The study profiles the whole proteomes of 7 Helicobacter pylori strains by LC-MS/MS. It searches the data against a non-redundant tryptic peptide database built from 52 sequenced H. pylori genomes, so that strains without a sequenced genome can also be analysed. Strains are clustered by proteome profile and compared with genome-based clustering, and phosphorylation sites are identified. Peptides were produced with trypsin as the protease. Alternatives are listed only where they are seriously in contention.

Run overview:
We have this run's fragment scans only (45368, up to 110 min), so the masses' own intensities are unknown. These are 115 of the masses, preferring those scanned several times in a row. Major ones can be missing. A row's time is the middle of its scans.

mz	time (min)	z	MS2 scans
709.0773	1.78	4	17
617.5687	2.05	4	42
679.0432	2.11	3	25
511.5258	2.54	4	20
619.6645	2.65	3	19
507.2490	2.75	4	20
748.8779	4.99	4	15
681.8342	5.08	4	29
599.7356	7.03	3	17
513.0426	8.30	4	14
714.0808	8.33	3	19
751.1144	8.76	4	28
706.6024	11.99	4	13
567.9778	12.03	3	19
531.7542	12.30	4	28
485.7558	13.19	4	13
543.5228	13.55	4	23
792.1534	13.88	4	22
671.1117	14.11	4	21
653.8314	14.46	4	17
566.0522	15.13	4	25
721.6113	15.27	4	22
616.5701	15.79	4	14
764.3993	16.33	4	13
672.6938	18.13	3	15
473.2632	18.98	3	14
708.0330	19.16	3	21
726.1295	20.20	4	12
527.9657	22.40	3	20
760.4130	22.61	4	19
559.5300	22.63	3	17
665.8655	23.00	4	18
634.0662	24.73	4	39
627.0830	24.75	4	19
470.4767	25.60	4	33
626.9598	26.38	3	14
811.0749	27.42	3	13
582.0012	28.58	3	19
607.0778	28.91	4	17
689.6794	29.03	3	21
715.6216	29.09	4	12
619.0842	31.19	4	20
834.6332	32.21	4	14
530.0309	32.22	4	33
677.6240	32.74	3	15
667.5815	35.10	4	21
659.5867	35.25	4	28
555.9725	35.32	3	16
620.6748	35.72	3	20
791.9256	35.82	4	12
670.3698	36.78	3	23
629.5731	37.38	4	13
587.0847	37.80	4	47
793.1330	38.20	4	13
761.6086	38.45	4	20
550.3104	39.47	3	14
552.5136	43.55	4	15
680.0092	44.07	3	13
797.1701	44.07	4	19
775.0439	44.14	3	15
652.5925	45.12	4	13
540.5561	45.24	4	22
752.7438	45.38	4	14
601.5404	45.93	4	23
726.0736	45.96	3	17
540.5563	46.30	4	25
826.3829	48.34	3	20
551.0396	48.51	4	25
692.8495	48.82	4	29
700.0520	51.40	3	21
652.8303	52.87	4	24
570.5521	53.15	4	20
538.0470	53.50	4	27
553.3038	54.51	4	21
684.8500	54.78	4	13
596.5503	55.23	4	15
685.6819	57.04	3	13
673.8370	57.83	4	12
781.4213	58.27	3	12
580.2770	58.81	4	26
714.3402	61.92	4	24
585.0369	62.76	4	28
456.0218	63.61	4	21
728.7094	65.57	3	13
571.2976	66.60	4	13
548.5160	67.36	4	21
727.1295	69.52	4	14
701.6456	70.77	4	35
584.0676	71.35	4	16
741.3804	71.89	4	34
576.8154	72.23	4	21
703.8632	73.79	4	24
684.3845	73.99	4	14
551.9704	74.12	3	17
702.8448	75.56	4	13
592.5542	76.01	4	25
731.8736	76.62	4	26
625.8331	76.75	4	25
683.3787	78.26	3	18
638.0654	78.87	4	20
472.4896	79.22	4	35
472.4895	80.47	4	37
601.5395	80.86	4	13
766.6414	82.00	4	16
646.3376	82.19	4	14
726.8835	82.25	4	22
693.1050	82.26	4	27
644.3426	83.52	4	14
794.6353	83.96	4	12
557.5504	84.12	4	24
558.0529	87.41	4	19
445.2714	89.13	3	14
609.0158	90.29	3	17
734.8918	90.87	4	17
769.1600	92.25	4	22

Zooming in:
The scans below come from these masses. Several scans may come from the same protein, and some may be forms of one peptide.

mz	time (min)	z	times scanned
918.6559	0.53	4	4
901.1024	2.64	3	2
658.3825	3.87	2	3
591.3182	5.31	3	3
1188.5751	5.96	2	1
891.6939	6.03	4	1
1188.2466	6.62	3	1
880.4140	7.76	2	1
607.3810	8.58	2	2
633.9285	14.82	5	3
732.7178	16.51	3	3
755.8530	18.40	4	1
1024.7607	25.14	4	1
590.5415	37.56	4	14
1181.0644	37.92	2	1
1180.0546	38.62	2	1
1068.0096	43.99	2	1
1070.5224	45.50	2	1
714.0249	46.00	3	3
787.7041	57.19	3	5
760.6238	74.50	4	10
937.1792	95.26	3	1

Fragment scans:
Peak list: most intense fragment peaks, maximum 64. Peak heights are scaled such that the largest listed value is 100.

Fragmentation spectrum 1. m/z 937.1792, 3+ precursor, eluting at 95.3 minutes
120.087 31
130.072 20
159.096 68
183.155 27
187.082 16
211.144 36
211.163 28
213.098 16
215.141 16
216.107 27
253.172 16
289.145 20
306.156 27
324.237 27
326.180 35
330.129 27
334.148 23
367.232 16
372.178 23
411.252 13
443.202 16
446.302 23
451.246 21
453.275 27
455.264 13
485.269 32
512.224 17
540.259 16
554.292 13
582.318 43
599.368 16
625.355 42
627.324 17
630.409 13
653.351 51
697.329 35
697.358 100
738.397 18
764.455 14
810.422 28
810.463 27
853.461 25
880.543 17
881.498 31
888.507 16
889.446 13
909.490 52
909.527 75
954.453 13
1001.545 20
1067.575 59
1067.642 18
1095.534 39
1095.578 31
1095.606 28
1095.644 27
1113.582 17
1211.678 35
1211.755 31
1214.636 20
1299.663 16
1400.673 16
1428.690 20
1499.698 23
Best hit: SQLRPDIVWFGEAVPLLEEAISLVK, probability 0.99
Protein: NAD-dependent protein deacylase (cobB, A0AB74KLE8)
Peak labels: 446.302 = y4, 630.409 = y6, 888.507 = y8, 1211.755 = y11, 485.269 = b4, 582.318 = b5, 697.358 = b6, 810.463 = b7, 909.527 = b8, 455.264 = b8++, 1095.606 = b9, 1299.663 = b11, 1428.690 = b12, 215.141 = y4-NH3++, 330.129 = int(EEA), 372.178 = int(LEE), 453.275 = int(PLLE), 653.351 = int(PLLEEA)

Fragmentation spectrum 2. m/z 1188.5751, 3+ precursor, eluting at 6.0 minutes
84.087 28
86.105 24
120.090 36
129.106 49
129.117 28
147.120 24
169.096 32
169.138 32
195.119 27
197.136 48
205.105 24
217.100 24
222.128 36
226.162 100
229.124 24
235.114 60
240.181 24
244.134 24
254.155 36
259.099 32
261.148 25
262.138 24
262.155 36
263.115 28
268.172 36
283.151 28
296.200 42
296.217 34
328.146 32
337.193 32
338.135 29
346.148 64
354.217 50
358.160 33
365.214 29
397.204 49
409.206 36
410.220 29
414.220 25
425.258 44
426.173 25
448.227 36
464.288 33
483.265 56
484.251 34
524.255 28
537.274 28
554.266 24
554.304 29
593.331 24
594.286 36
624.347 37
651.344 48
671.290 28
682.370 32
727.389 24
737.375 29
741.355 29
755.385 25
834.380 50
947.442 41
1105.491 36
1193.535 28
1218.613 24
Best hit: EEPKEEPAPVVEEKPAVESGTIIASIYFDFDK, probability 0.90
Protein: Outer membrane protein Omp18 (HK440_06255, A0A2T6R3Y4) (or a close relative)
Peak labels: 262.138 = y2, 409.206 = y3, 205.105 = y3++, 524.255 = y4, 671.290 = y5, 834.380 = y6, 947.442 = y7, 1105.491 = y9, 1218.613 = y10, 259.099 = b2, 484.251 = b4, 244.134 = y2-H2O, 338.135 = b3-H2O, 594.286 = b11-H2O++, 328.146 = a3, 296.200 = int(PVV), 358.160 = int(VEE), 365.214 = int(PAPV), 397.204 = int(PAVE), 464.288 = int(PAPVV), 593.331 = int(PAPVVE), 682.370 = int(PVVEEK)

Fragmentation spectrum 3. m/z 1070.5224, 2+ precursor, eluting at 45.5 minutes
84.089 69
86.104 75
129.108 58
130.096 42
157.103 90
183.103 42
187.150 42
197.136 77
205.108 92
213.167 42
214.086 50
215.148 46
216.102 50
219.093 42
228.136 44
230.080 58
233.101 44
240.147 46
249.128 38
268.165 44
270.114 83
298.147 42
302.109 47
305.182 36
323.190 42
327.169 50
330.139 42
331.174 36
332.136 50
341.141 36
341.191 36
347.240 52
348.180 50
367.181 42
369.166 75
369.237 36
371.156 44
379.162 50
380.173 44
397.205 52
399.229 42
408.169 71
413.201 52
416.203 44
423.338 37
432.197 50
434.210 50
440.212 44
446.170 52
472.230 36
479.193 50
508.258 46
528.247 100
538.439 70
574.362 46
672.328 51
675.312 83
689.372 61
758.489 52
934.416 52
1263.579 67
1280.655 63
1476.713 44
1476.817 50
Best hit: TMSSGVTPVAMEFLDNLSIK, probability 0.90
Protein: Glycolate oxidase subunit GlcD (B0X56_02965, A0ABD6QXW4)
Peak labels: 347.240 = y3, 574.362 = y5, 689.372 = y6, 1280.655 = y11, 1476.817 = y13, 233.101 = b2, 1263.579 = y11-NH3, 302.109 = b3-H2O, 446.170 = b5-H2O, 205.108 = a2

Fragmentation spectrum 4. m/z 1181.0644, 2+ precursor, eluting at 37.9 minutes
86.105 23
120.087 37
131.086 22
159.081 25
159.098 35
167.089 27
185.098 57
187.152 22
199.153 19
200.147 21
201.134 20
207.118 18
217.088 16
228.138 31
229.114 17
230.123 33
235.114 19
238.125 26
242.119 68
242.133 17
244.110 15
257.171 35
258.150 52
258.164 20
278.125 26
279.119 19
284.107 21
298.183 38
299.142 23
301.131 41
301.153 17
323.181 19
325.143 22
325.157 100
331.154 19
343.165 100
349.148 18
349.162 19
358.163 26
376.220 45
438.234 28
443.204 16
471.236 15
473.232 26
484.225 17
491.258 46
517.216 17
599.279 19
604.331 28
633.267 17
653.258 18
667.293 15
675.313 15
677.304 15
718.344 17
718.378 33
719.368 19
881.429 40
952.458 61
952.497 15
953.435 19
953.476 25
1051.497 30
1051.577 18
Best hit: SATTLFGSGWNWATYNLDTQK, probability 0.90
Protein: a variant or close relative of Superoxide dismutase [Fe] (sodB, P43312)
Peak labels: 376.220 = y3, 491.258 = y4, 604.331 = y5, 718.378 = y6, 881.429 = y7, 677.304 = y11++, 1051.497 = y18++, 159.081 = b2, 258.150 = y2-NH3, 473.232 = y4-H2O, 242.119 = b3-H2O, 343.165 = b4-H2O, 131.086 = a2, 349.148 = int(FGSG)

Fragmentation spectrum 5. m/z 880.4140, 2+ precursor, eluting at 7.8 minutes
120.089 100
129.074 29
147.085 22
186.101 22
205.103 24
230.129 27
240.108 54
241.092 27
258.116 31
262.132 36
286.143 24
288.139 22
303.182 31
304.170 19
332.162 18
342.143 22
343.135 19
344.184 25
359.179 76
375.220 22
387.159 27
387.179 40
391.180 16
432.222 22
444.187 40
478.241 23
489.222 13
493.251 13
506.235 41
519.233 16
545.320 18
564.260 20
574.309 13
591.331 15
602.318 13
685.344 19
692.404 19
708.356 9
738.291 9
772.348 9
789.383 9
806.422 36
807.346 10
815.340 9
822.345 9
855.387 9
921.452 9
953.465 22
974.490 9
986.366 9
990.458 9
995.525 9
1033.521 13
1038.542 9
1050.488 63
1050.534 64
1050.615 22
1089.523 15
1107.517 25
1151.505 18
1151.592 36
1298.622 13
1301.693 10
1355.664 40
Best hit: EQFGFTPFNFIEGAR, probability 0.99
Protein: Flagellum-specific ATP synthase (fliI, O07025)
Peak labels: 303.182 = y3, 432.222 = y4, 545.320 = y5, 806.422 = y7, 953.465 = y8, 1050.534 = y9, 1151.592 = y10, 1298.622 = y11, 1355.664 = y12, 258.116 = b2, 807.346 = b7, 286.143 = y3-NH3, 1033.521 = y9-NH3, 387.159 = b3-H2O, 444.187 = b4-H2O, 789.383 = b7-H2O, 1050.488 = b9-H2O, 493.251 = int(FTPF), 506.235 = int(PFNF)

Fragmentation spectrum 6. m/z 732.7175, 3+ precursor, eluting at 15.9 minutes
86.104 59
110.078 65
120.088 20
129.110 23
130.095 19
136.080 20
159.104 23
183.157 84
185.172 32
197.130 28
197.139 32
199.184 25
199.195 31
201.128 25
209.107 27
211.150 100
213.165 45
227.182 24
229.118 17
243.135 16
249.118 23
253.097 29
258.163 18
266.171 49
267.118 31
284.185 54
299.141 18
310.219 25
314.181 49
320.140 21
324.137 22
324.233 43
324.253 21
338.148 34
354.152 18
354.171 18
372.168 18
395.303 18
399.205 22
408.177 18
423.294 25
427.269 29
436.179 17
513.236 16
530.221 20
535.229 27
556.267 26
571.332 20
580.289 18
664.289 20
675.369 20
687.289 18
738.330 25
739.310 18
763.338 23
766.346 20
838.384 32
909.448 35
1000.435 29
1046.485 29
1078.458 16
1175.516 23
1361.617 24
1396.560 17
Best hit: VPLLVVDVWEHAYYIDHK, probability 0.90
Protein: Superoxide dismutase [Fe] (sodB, P43312)
Peak labels: 399.205 = y3, 675.369 = y5, 838.384 = y6, 909.448 = y7, 1046.485 = y8, 1175.516 = y9, 1361.617 = y10, 197.130 = b2, 310.219 = b3, 423.294 = b4, 395.303 = a4

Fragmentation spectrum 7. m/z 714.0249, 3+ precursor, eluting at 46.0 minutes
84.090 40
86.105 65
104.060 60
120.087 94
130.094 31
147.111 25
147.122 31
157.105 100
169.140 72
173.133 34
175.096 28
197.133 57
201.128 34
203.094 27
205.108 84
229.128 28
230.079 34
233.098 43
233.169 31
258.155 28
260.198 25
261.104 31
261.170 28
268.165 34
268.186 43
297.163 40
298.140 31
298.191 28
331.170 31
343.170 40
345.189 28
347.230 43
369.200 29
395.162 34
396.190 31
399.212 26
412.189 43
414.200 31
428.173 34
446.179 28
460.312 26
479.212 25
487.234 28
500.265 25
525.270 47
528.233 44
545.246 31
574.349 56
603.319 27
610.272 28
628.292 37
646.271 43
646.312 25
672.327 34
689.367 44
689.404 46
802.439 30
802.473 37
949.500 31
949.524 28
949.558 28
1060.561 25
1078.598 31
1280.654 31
The same neutral mass as scan 3, in a different charge state. The peaks in common include scan 3's b2, y3, y5, y6 and y11.
Best hit: TMSSGVTPVAMEFLDNLSIK, probability 0.99
Protein: Glycolate oxidase subunit GlcD (B0X56_02965, A0ABD6QXW4)
Peak labels: 147.111 = y1, 260.198 = y2, 347.230 = y3, 460.312 = y4, 574.349 = y5, 689.367 = y6, 345.189 = y6++, 802.473 = y7, 949.524 = y8, 1078.598 = y9, 1280.654 = y11, 233.098 = b2, 1060.561 = y9-H2O, 446.179 = b5-H2O, 545.246 = b6-H2O, 646.271 = b7-H2O, 205.108 = a2, 268.165 = int(PVA)

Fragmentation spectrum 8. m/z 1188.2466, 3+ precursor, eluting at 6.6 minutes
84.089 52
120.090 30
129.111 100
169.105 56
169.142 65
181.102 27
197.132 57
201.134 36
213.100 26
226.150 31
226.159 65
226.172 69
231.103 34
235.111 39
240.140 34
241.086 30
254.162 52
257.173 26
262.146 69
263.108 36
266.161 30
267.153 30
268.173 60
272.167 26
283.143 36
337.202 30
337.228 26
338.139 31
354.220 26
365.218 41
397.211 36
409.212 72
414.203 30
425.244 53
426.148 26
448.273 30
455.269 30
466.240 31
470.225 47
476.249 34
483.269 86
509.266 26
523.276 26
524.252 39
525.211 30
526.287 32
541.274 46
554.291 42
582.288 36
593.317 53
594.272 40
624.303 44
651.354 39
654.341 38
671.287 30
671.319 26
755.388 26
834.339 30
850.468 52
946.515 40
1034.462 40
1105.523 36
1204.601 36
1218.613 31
Best hit: EEPKQEPAPVVEEKPAVESGTIIASIYFDFDK, probability 0.90
Protein: Outer membrane protein Omp18 (HK440_06255, A0A2T6R3Y4)
Peak labels: 262.146 = y2, 409.212 = y3, 524.252 = y4, 671.319 = y5, 834.339 = y6, 1034.462 = y8, 1218.613 = y10, 1105.523 = b10, 1204.601 = b11, 241.086 = b2-H2O, 338.139 = b3-H2O, 466.240 = b4-H2O, 594.272 = b5-H2O, 231.103 = a2, 272.167 = int(GTI), 354.220 = int(PKQ), 365.218 = int(PAPV), 397.211 = int(PAVE), 425.244 = int(PVVE), 554.291 = int(PVVEE), 651.354 = int(PKQEPA)

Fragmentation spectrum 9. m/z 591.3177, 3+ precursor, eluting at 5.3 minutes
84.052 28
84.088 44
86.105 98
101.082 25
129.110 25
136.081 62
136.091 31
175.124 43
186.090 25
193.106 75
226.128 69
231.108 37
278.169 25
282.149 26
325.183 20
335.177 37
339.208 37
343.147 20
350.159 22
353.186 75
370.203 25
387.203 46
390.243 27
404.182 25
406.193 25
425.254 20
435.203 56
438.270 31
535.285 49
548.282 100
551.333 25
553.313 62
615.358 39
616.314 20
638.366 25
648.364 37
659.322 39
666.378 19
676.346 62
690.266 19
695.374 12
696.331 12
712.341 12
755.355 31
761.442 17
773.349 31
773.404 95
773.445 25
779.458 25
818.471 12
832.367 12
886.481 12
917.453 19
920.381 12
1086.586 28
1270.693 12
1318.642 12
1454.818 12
Best hit: GYPPSALSLLPQLMER, probability 0.99
Protein: Flagellum-specific ATP synthase (fliI, O07025)
Peak labels: 175.124 = y1, 435.203 = y3, 548.282 = y4, 676.346 = y5, 387.203 = y6++, 1086.586 = y9, 1270.693 = y11, 1454.818 = y13, 773.404 = b8, 886.481 = b9, 659.322 = y5-NH3, 535.285 = y9-NH3++, 755.355 = b8-H2O, 282.149 = int(PPS), 339.208 = int(LPQ), 353.186 = int(PPSA)

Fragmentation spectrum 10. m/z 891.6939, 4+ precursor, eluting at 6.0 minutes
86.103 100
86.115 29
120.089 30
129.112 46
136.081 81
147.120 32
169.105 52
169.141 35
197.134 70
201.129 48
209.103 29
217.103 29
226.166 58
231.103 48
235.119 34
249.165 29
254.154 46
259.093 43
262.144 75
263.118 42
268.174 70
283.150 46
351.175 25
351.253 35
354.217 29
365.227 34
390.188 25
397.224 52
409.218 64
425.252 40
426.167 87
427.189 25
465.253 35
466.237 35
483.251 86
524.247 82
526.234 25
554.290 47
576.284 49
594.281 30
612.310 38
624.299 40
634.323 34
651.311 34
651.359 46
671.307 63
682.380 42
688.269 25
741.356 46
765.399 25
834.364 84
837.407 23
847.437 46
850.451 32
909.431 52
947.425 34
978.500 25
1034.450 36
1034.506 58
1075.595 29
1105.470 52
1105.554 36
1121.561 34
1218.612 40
Best hit: EEPKQEPAPVVEEKPAVESGTIIASIYFDFDK with an M+1 precursor, probability 0.85
Protein: Outer membrane protein Omp18 (HK440_06255, A0A2T6R3Y4)
Peak labels: 262.144 = y2, 409.218 = y3, 524.247 = y4, 671.307 = y5, 834.364 = y6, 947.425 = y7, 1034.506 = y8, 1218.612 = y10, 259.093 = b2, 612.310 = b5, 741.356 = b6, 909.431 = b8, 1105.554 = b10, 978.500 = y18-NH3++, 466.237 = b4-H2O, 594.281 = b5-H2O, 231.103 = a2, 354.217 = int(PKQ), 365.227 = int(PAPV), 426.167 = int(YFD), 554.290 = int(PVVEE), 651.359 = int(PKQEPA), 682.380 = int(PVVEEK)

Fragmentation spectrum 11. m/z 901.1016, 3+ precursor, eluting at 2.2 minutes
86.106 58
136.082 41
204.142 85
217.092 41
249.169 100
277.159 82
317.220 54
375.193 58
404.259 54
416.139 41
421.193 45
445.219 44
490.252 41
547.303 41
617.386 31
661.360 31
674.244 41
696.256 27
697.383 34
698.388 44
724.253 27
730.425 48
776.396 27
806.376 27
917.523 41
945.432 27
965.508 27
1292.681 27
Best hit: YILSEC(cam)MASVGVVGNEDFINVSIGK, probability 0.90
Protein: Large ribosomal subunit protein uL2 (rplB, P56030)
Peak labels: 204.142 = y2, 317.220 = y3, 404.259 = y4, 617.386 = y6, 730.425 = y7, 1292.681 = y12, 277.159 = b2, 136.082 = a1, 249.169 = a2

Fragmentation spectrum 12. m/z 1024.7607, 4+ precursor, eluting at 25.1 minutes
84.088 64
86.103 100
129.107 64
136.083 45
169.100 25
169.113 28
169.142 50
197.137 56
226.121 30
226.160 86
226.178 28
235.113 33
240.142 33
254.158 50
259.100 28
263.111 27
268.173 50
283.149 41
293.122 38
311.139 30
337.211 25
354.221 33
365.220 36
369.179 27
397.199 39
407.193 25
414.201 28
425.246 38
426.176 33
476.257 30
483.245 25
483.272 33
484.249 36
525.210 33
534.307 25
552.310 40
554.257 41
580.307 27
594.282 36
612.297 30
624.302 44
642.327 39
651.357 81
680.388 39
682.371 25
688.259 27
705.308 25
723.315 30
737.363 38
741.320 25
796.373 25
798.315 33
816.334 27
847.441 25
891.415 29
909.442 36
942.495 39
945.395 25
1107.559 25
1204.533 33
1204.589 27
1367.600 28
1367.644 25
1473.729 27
Compared with scan 8, the neutral mass is about 533.30 Da heavier. Shared peaks include scan 8's b11. Moved by the same mass: that scan's y3 to 942.495 (y7 here), y6 to 1367.644 (y10 here).
Best hit: EEPKQEPAPVVEEKPAVESGTIIASIYFDFDKYEIK, probability 0.65; or EEPKQEPAPVVEEKPAIESGTIIASVYFDFDKYEIK, probability 0.25
More than one peptide fits the precursor and some of the fragments.
Protein: Outer membrane protein Omp18 (HK440_06255, A0A2T6R3Y4), if the peptide is right
Peak labels for the first candidate: 552.310 = y4, 680.388 = y5, 942.495 = y7, 1367.644 = y10, 259.100 = b2, 484.249 = b4, 612.297 = b5, 741.320 = b6, 909.442 = b8, 1204.589 = b11, 534.307 = y4-H2O, 594.282 = b5-H2O, 723.315 = b6-H2O, 891.415 = b8-H2O, 1107.559 = b21-H2O++, 365.220 = int(PAPV), 407.193 = int(DKY), 425.246 = int(PVVE), 554.257 = int(FDKY), 580.307 = int(PKQEP), 682.371 = int(PVVEEK)

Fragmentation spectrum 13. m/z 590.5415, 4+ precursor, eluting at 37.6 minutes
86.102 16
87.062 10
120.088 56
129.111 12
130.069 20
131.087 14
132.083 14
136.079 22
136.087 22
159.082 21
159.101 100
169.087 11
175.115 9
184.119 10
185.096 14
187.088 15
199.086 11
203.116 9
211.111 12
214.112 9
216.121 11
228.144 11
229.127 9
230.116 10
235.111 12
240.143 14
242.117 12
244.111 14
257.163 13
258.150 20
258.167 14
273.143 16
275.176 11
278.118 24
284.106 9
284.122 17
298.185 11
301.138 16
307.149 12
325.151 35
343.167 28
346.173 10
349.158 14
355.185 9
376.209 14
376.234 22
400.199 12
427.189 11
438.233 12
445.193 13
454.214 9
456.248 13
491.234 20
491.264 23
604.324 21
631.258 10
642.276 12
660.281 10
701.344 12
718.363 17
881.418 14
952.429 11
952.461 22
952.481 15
Best hit: SATTLFGSGWNWVAYNLDTQK, probability 0.90
Protein: a variant or close relative of Superoxide dismutase [Fe] (sodB, P43312)
Peak labels: 275.176 = y2, 376.209 = y3, 491.234 = y4, 604.324 = y5, 718.363 = y6, 881.418 = y7, 952.481 = y8, 159.082 = b2, 258.150 = y2-NH3, 701.344 = y6-NH3, 242.117 = b3-H2O, 343.167 = b4-H2O, 456.248 = b5-H2O, 131.087 = a2, 400.199 = int(NWV)

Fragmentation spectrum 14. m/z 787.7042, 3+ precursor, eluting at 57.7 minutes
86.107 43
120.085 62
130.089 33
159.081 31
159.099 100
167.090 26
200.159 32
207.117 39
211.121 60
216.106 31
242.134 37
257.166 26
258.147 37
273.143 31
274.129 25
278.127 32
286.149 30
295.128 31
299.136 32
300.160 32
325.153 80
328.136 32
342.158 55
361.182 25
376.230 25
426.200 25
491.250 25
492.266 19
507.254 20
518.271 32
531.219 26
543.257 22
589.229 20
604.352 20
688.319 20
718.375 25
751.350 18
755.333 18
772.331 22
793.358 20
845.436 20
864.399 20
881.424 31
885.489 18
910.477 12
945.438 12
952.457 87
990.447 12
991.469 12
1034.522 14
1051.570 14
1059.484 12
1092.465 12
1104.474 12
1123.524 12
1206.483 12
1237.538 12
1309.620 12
The same neutral mass as scan 4, at another charge, but 20 min later. Recurring here: that scan's b2, y3, y4, y6 and y7.
Best hit: SATTLFGSGWNWATYNLDTQK, probability 0.90
Protein: a variant or close relative of Superoxide dismutase [Fe] (sodB, P43312)
Peak labels: 376.230 = y3, 491.250 = y4, 604.352 = y5, 718.375 = y6, 881.424 = y7, 1051.570 = y18++, 159.081 = b2, 361.182 = b4, 130.089 = y1-NH3, 257.166 = y2-H2O, 258.147 = y2-NH3, 864.399 = y7-NH3, 518.271 = y9-H2O++, 990.447 = b10-H2O, 1104.474 = b11-H2O, 120.085 = immonium F, 159.099 = immonium W

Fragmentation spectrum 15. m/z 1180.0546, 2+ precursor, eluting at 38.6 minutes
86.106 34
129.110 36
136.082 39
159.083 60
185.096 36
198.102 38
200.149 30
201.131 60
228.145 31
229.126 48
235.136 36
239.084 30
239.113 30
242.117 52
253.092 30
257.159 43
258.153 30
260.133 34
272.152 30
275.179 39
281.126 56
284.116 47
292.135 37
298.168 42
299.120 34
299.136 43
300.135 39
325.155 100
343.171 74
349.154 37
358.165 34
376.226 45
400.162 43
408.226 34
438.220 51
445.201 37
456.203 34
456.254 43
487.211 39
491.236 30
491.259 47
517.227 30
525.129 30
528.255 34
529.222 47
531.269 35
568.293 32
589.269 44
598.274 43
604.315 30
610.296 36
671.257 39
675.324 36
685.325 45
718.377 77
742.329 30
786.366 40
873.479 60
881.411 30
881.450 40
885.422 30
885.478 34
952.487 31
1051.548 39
The same neutral mass as scan 13, at another charge. Recurring here: scan 13's b2, y2, y4, y5, y6 and y8.
Best hit: SATTLFGSGWNWVAYNLDTQK, probability 0.99
Protein: a variant or close relative of Superoxide dismutase [Fe] (sodB, P43312)
Peak labels: 275.179 = y2, 376.226 = y3, 491.236 = y4, 604.315 = y5, 718.377 = y6, 881.450 = y7, 952.487 = y8, 1051.548 = y9, 159.083 = b2, 260.133 = b3, 258.153 = y2-NH3, 610.296 = y10-H2O++, 242.117 = b3-H2O, 343.171 = b4-H2O, 456.254 = b5-H2O, 292.135 = int(FGS), 349.154 = int(AYN), 487.211 = int(WNW)

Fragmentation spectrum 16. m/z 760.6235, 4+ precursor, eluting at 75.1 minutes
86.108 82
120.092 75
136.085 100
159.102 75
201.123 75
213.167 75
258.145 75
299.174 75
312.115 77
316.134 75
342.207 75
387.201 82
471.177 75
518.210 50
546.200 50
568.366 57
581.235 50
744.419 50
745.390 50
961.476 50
Best hit: none found

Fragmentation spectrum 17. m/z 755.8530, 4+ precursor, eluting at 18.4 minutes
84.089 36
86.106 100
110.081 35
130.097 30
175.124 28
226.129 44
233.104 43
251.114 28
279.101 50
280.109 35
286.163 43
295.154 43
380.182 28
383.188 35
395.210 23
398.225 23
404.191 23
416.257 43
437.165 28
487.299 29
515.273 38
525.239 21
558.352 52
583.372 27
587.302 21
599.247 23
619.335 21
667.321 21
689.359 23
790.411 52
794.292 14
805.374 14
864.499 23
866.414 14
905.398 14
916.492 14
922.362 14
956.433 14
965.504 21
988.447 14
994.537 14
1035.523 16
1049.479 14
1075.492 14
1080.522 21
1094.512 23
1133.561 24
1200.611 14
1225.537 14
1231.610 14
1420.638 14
Best hit: YDVQVAIHTDTLNEAGC(cam)VEDTMAAIAGR, probability 0.90
Protein: Urease subunit beta (ureB, P69996)
Peak labels: 175.124 = y1, 416.257 = y4, 487.299 = y5, 558.352 = y6, 689.359 = y7, 790.411 = y8, 1133.561 = y11, 279.101 = b2, 667.321 = y13-NH3++, 988.447 = y19-H2O++, 1420.638 = y27-NH3++, 587.302 = b5-H2O, 1225.537 = b11-H2O, 1049.479 = b19-H2O++

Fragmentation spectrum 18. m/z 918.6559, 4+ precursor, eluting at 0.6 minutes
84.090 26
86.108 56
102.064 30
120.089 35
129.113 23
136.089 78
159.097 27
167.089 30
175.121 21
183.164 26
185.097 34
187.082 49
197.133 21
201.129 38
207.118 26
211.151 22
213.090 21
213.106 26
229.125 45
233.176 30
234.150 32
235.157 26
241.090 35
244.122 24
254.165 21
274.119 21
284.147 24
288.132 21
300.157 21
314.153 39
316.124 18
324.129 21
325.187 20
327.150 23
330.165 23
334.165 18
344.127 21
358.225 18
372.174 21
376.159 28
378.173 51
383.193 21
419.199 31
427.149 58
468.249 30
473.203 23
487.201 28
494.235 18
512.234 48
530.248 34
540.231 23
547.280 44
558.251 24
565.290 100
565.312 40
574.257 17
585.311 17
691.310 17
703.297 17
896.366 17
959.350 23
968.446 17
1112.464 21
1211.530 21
Best hit: EEEGIYVDITTGEPLFSSADKYDSGC(cam)GWPSFSK, probability 0.90
Protein: Peptide methionine sulfoxide reductase MsrA/MsrB (msrAB, O25011)
Peak labels: 234.150 = y2, 468.249 = y4, 565.290 = y5, 968.446 = y8, 1112.464 = y10, 896.366 = y16++, 1211.530 = y22++, 558.251 = b5, 547.280 = y5-H2O, 241.090 = b2-H2O, 427.149 = b4-H2O, 540.231 = b5-H2O, 703.297 = b6-H2O, 530.248 = a5, 300.157 = int(EGI), 330.165 = int(DIT), 378.173 = int(YVD), 419.199 = int(PSFS)

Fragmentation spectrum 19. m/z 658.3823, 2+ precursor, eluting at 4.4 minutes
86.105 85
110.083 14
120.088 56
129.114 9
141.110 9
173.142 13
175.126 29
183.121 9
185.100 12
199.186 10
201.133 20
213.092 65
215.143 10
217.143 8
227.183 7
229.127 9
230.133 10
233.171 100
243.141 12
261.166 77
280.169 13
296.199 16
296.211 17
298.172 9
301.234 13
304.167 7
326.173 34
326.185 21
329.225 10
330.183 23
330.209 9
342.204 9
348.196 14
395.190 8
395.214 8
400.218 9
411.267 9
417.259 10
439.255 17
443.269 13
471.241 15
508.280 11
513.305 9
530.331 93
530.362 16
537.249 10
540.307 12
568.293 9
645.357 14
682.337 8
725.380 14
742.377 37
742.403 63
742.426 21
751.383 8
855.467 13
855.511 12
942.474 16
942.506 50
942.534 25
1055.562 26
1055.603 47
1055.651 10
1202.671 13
Best hit: IFISLPDLLER, probability 0.99
Protein: ATP-dependent metallopeptidase FtsH/Yme1/Tma family protein (RGC63_03380, A0AAW9KCV8)
Peak labels: 175.126 = y1, 304.167 = y2, 417.259 = y3, 530.331 = y4, 645.357 = y5, 742.403 = y6, 855.511 = y7, 942.534 = y8, 1055.603 = y9, 1202.671 = y10, 261.166 = b2, 400.218 = y3-NH3, 513.305 = y4-NH3, 725.380 = y6-NH3, 243.141 = b2-H2O, 443.269 = b4-H2O, 233.171 = a2, 280.169 = int(SLP-H2O), 298.172 = int(SLP), 326.173 = int(LPD), 330.183 = int(FIS-H2O), 342.204 = int(DLL), 348.196 = int(FIS), 411.267 = int(ISLP), 439.255 = int(LPDL), 471.241 = int(DLLE), 568.293 = int(PDLLE), 129.114 = immonium R

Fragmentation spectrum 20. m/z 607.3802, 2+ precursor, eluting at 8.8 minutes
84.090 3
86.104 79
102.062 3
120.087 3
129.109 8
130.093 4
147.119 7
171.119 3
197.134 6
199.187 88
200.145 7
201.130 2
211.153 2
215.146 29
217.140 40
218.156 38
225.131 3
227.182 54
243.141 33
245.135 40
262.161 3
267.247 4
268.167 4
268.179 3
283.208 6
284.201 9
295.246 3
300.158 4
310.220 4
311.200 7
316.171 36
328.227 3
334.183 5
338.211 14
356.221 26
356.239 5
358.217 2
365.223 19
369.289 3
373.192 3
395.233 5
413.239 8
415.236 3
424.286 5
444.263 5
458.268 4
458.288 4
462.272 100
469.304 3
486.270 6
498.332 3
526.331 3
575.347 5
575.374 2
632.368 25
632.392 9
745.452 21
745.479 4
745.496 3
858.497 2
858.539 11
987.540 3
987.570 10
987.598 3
Best hit: LLELLGLPFAK, probability 0.99
Protein: Large ribosomal subunit protein uL5 (rplE, P56033)
Peak labels: 218.156 = y2, 365.223 = y3, 462.272 = y4, 575.347 = y5, 632.368 = y6, 745.452 = y7, 858.539 = y8, 987.598 = y9, 227.182 = b2, 356.221 = b3, 469.304 = b4, 201.130 = y2-NH3, 444.263 = y4-H2O, 338.211 = b3-H2O, 199.187 = a2, 328.227 = a3, 268.167 = int(GLP), 284.201 = int(LLG), 316.171 = int(PFA), 358.217 = int(LPF), 413.239 = int(ELLG), 415.236 = int(GLPF)

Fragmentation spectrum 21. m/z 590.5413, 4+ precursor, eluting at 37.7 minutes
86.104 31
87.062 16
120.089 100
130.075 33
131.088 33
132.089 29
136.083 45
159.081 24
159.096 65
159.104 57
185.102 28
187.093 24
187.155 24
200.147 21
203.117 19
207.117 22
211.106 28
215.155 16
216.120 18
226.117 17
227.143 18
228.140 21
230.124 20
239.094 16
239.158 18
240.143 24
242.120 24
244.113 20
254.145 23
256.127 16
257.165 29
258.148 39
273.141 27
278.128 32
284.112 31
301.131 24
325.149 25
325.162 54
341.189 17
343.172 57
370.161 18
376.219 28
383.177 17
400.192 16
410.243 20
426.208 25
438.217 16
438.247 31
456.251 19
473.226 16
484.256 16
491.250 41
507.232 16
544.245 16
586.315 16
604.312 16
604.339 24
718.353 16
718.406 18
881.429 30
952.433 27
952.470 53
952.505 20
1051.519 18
Same precursor as scan 13 and at about the same time. Recurring here: that scan's b2, y3, y5, y6, y7 and y8.
Best hit: SATTLFGSGWNWVAYNLDTQK, probability 0.90
Protein: a variant or close relative of Superoxide dismutase [Fe] (sodB, P43312)
Peak labels: 376.219 = y3, 491.250 = y4, 604.339 = y5, 718.353 = y6, 881.429 = y7, 952.470 = y8, 1051.519 = y9, 159.081 = b2, 257.165 = y2-H2O, 258.148 = y2-NH3, 473.226 = y4-H2O, 586.315 = y5-H2O, 242.120 = b3-H2O, 343.172 = b4-H2O, 456.251 = b5-H2O, 400.192 = int(NWV)

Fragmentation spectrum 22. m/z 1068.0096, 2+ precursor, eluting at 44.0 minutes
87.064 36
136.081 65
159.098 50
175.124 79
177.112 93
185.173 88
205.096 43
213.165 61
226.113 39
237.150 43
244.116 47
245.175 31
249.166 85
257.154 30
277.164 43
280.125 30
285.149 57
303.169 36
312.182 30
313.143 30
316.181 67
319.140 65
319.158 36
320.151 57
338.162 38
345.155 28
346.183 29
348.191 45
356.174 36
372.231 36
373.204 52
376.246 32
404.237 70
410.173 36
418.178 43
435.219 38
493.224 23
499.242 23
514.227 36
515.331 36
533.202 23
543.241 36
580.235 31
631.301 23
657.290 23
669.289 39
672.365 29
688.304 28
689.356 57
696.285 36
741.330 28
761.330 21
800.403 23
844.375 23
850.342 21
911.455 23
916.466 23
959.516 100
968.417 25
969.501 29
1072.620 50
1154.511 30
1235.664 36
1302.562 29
Best hit: VIYLAGGC(cam)FWGLEAYMER, probability 0.90
Protein: Peptide methionine sulfoxide reductase MsrA/MsrB (msrAB, O25011)
Peak labels: 175.124 = y1, 435.219 = y3, 669.289 = y5, 911.455 = y7, 968.417 = y8, 1154.511 = y9, 213.165 = b2, 376.246 = b3, 418.178 = y3-NH3, 580.235 = y4-H2O, 185.173 = a2, 136.081 = immonium Y, 159.098 = immonium W

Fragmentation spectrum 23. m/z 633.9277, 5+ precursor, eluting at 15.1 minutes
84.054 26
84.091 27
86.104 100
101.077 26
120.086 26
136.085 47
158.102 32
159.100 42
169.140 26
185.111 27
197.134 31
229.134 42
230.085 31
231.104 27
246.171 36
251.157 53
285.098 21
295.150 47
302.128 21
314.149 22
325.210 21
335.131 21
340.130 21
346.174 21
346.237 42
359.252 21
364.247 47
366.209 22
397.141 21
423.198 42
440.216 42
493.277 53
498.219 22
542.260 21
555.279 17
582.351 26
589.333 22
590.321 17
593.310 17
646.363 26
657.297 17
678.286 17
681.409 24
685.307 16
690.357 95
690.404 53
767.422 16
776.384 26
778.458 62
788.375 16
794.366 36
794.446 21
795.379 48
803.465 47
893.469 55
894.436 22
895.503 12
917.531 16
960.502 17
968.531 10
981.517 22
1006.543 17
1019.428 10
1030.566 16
Best hit: HLIEVSDVINDTTQPNLDMNLLTTEIAR, probability 0.90
Protein: Penicillin-binding protein activator LpoB (lpoB, A0AB37UYN0)
Peak labels: 359.252 = y3, 589.333 = y5, 690.357 = y6, 803.465 = y7, 1030.566 = y9, 251.157 = b2, 364.247 = b3, 493.277 = b4, 893.469 = b8, 1006.543 = b9, 229.134 = y2-NH3, 346.237 = b3-H2O, 776.384 = b7-H2O, 440.216 = int(PNLD), 685.307 = int(PNLDMN)

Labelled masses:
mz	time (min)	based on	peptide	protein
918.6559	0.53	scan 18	EEEGIYVDITTGEPLFSSADKYDSGC(cam)GWPSFSK	msrAB
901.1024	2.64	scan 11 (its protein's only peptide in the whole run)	YILSEC(cam)MASVGVVGNEDFINVSIGK	rplB (rests on one peptide)
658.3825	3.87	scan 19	IFISLPDLLER	ATP-dependent metallopeptidase FtsH/Yme1/Tma family protein (A0AAW9KCV8)
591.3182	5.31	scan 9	GYPPSALSLLPQLMER	fliI
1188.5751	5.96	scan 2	EEPKEEPAPVVEEKPAVESGTIIASIYFDFDK	Outer membrane protein Omp18 (A0A2T6R3Y4) (or a close relative)
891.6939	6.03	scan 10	EEPKQEPAPVVEEKPAVESGTIIASIYFDFDK with an M+1 precursor	Outer membrane protein Omp18 (A0A2T6R3Y4)
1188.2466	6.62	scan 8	EEPKQEPAPVVEEKPAVESGTIIASIYFDFDK	Outer membrane protein Omp18 (A0A2T6R3Y4)
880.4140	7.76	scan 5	EQFGFTPFNFIEGAR	fliI
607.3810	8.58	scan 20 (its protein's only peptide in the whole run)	LLELLGLPFAK	rplE (rests on one peptide)
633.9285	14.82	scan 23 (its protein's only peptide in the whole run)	HLIEVSDVINDTTQPNLDMNLLTTEIAR	lpoB (rests on one peptide)
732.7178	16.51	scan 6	VPLLVVDVWEHAYYIDHK	sodB
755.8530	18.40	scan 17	YDVQVAIHTDTLNEAGC(cam)VEDTMAAIAGR	ureB
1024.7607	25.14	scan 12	EEPKQEPAPVVEEKPAVESGTIIASIYFDFDKYEIK (uncertain)	Outer membrane protein Omp18 (A0A2T6R3Y4), if the peptide is right
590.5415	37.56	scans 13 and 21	SATTLFGSGWNWVAYNLDTQK	a variant or close relative of sodB
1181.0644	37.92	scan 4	SATTLFGSGWNWATYNLDTQK	a variant or close relative of sodB
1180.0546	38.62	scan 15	SATTLFGSGWNWVAYNLDTQK	a variant or close relative of sodB
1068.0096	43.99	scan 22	VIYLAGGC(cam)FWGLEAYMER	msrAB
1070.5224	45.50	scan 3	TMSSGVTPVAMEFLDNLSIK	Glycolate oxidase subunit GlcD (A0ABD6QXW4)
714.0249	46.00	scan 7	TMSSGVTPVAMEFLDNLSIK	Glycolate oxidase subunit GlcD (A0ABD6QXW4)
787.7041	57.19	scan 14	SATTLFGSGWNWATYNLDTQK	a variant or close relative of sodB
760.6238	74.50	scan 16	unknown	-
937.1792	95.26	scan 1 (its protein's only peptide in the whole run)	SQLRPDIVWFGEAVPLLEEAISLVK	cobB (rests on one peptide)

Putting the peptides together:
- Scans 2, 8 and 10: 2 peptides of Outer membrane protein Omp18 (HK440_06255, A0A2T6R3Y4). These scans cover residues 51-82 of its 179 residues. 1 of the peptides could also come from a close relative. Scan 12 may belong here too.
- Scans 4, 6, 13, 14, 15 and 21: 3 peptides of Superoxide dismutase [Fe] (sodB, P43312) or of its close relatives.
- Scans 5 and 9: 2 peptides of Flagellum-specific ATP synthase (fliI, O07025). These scans cover residues 64-78 and 277-292 of its 434 residues.
- Scans 18 and 22: 2 peptides of Peptide methionine sulfoxide reductase MsrA/MsrB (msrAB, O25011). These scans cover residues 37-54 and 238-270 of its 359 residues.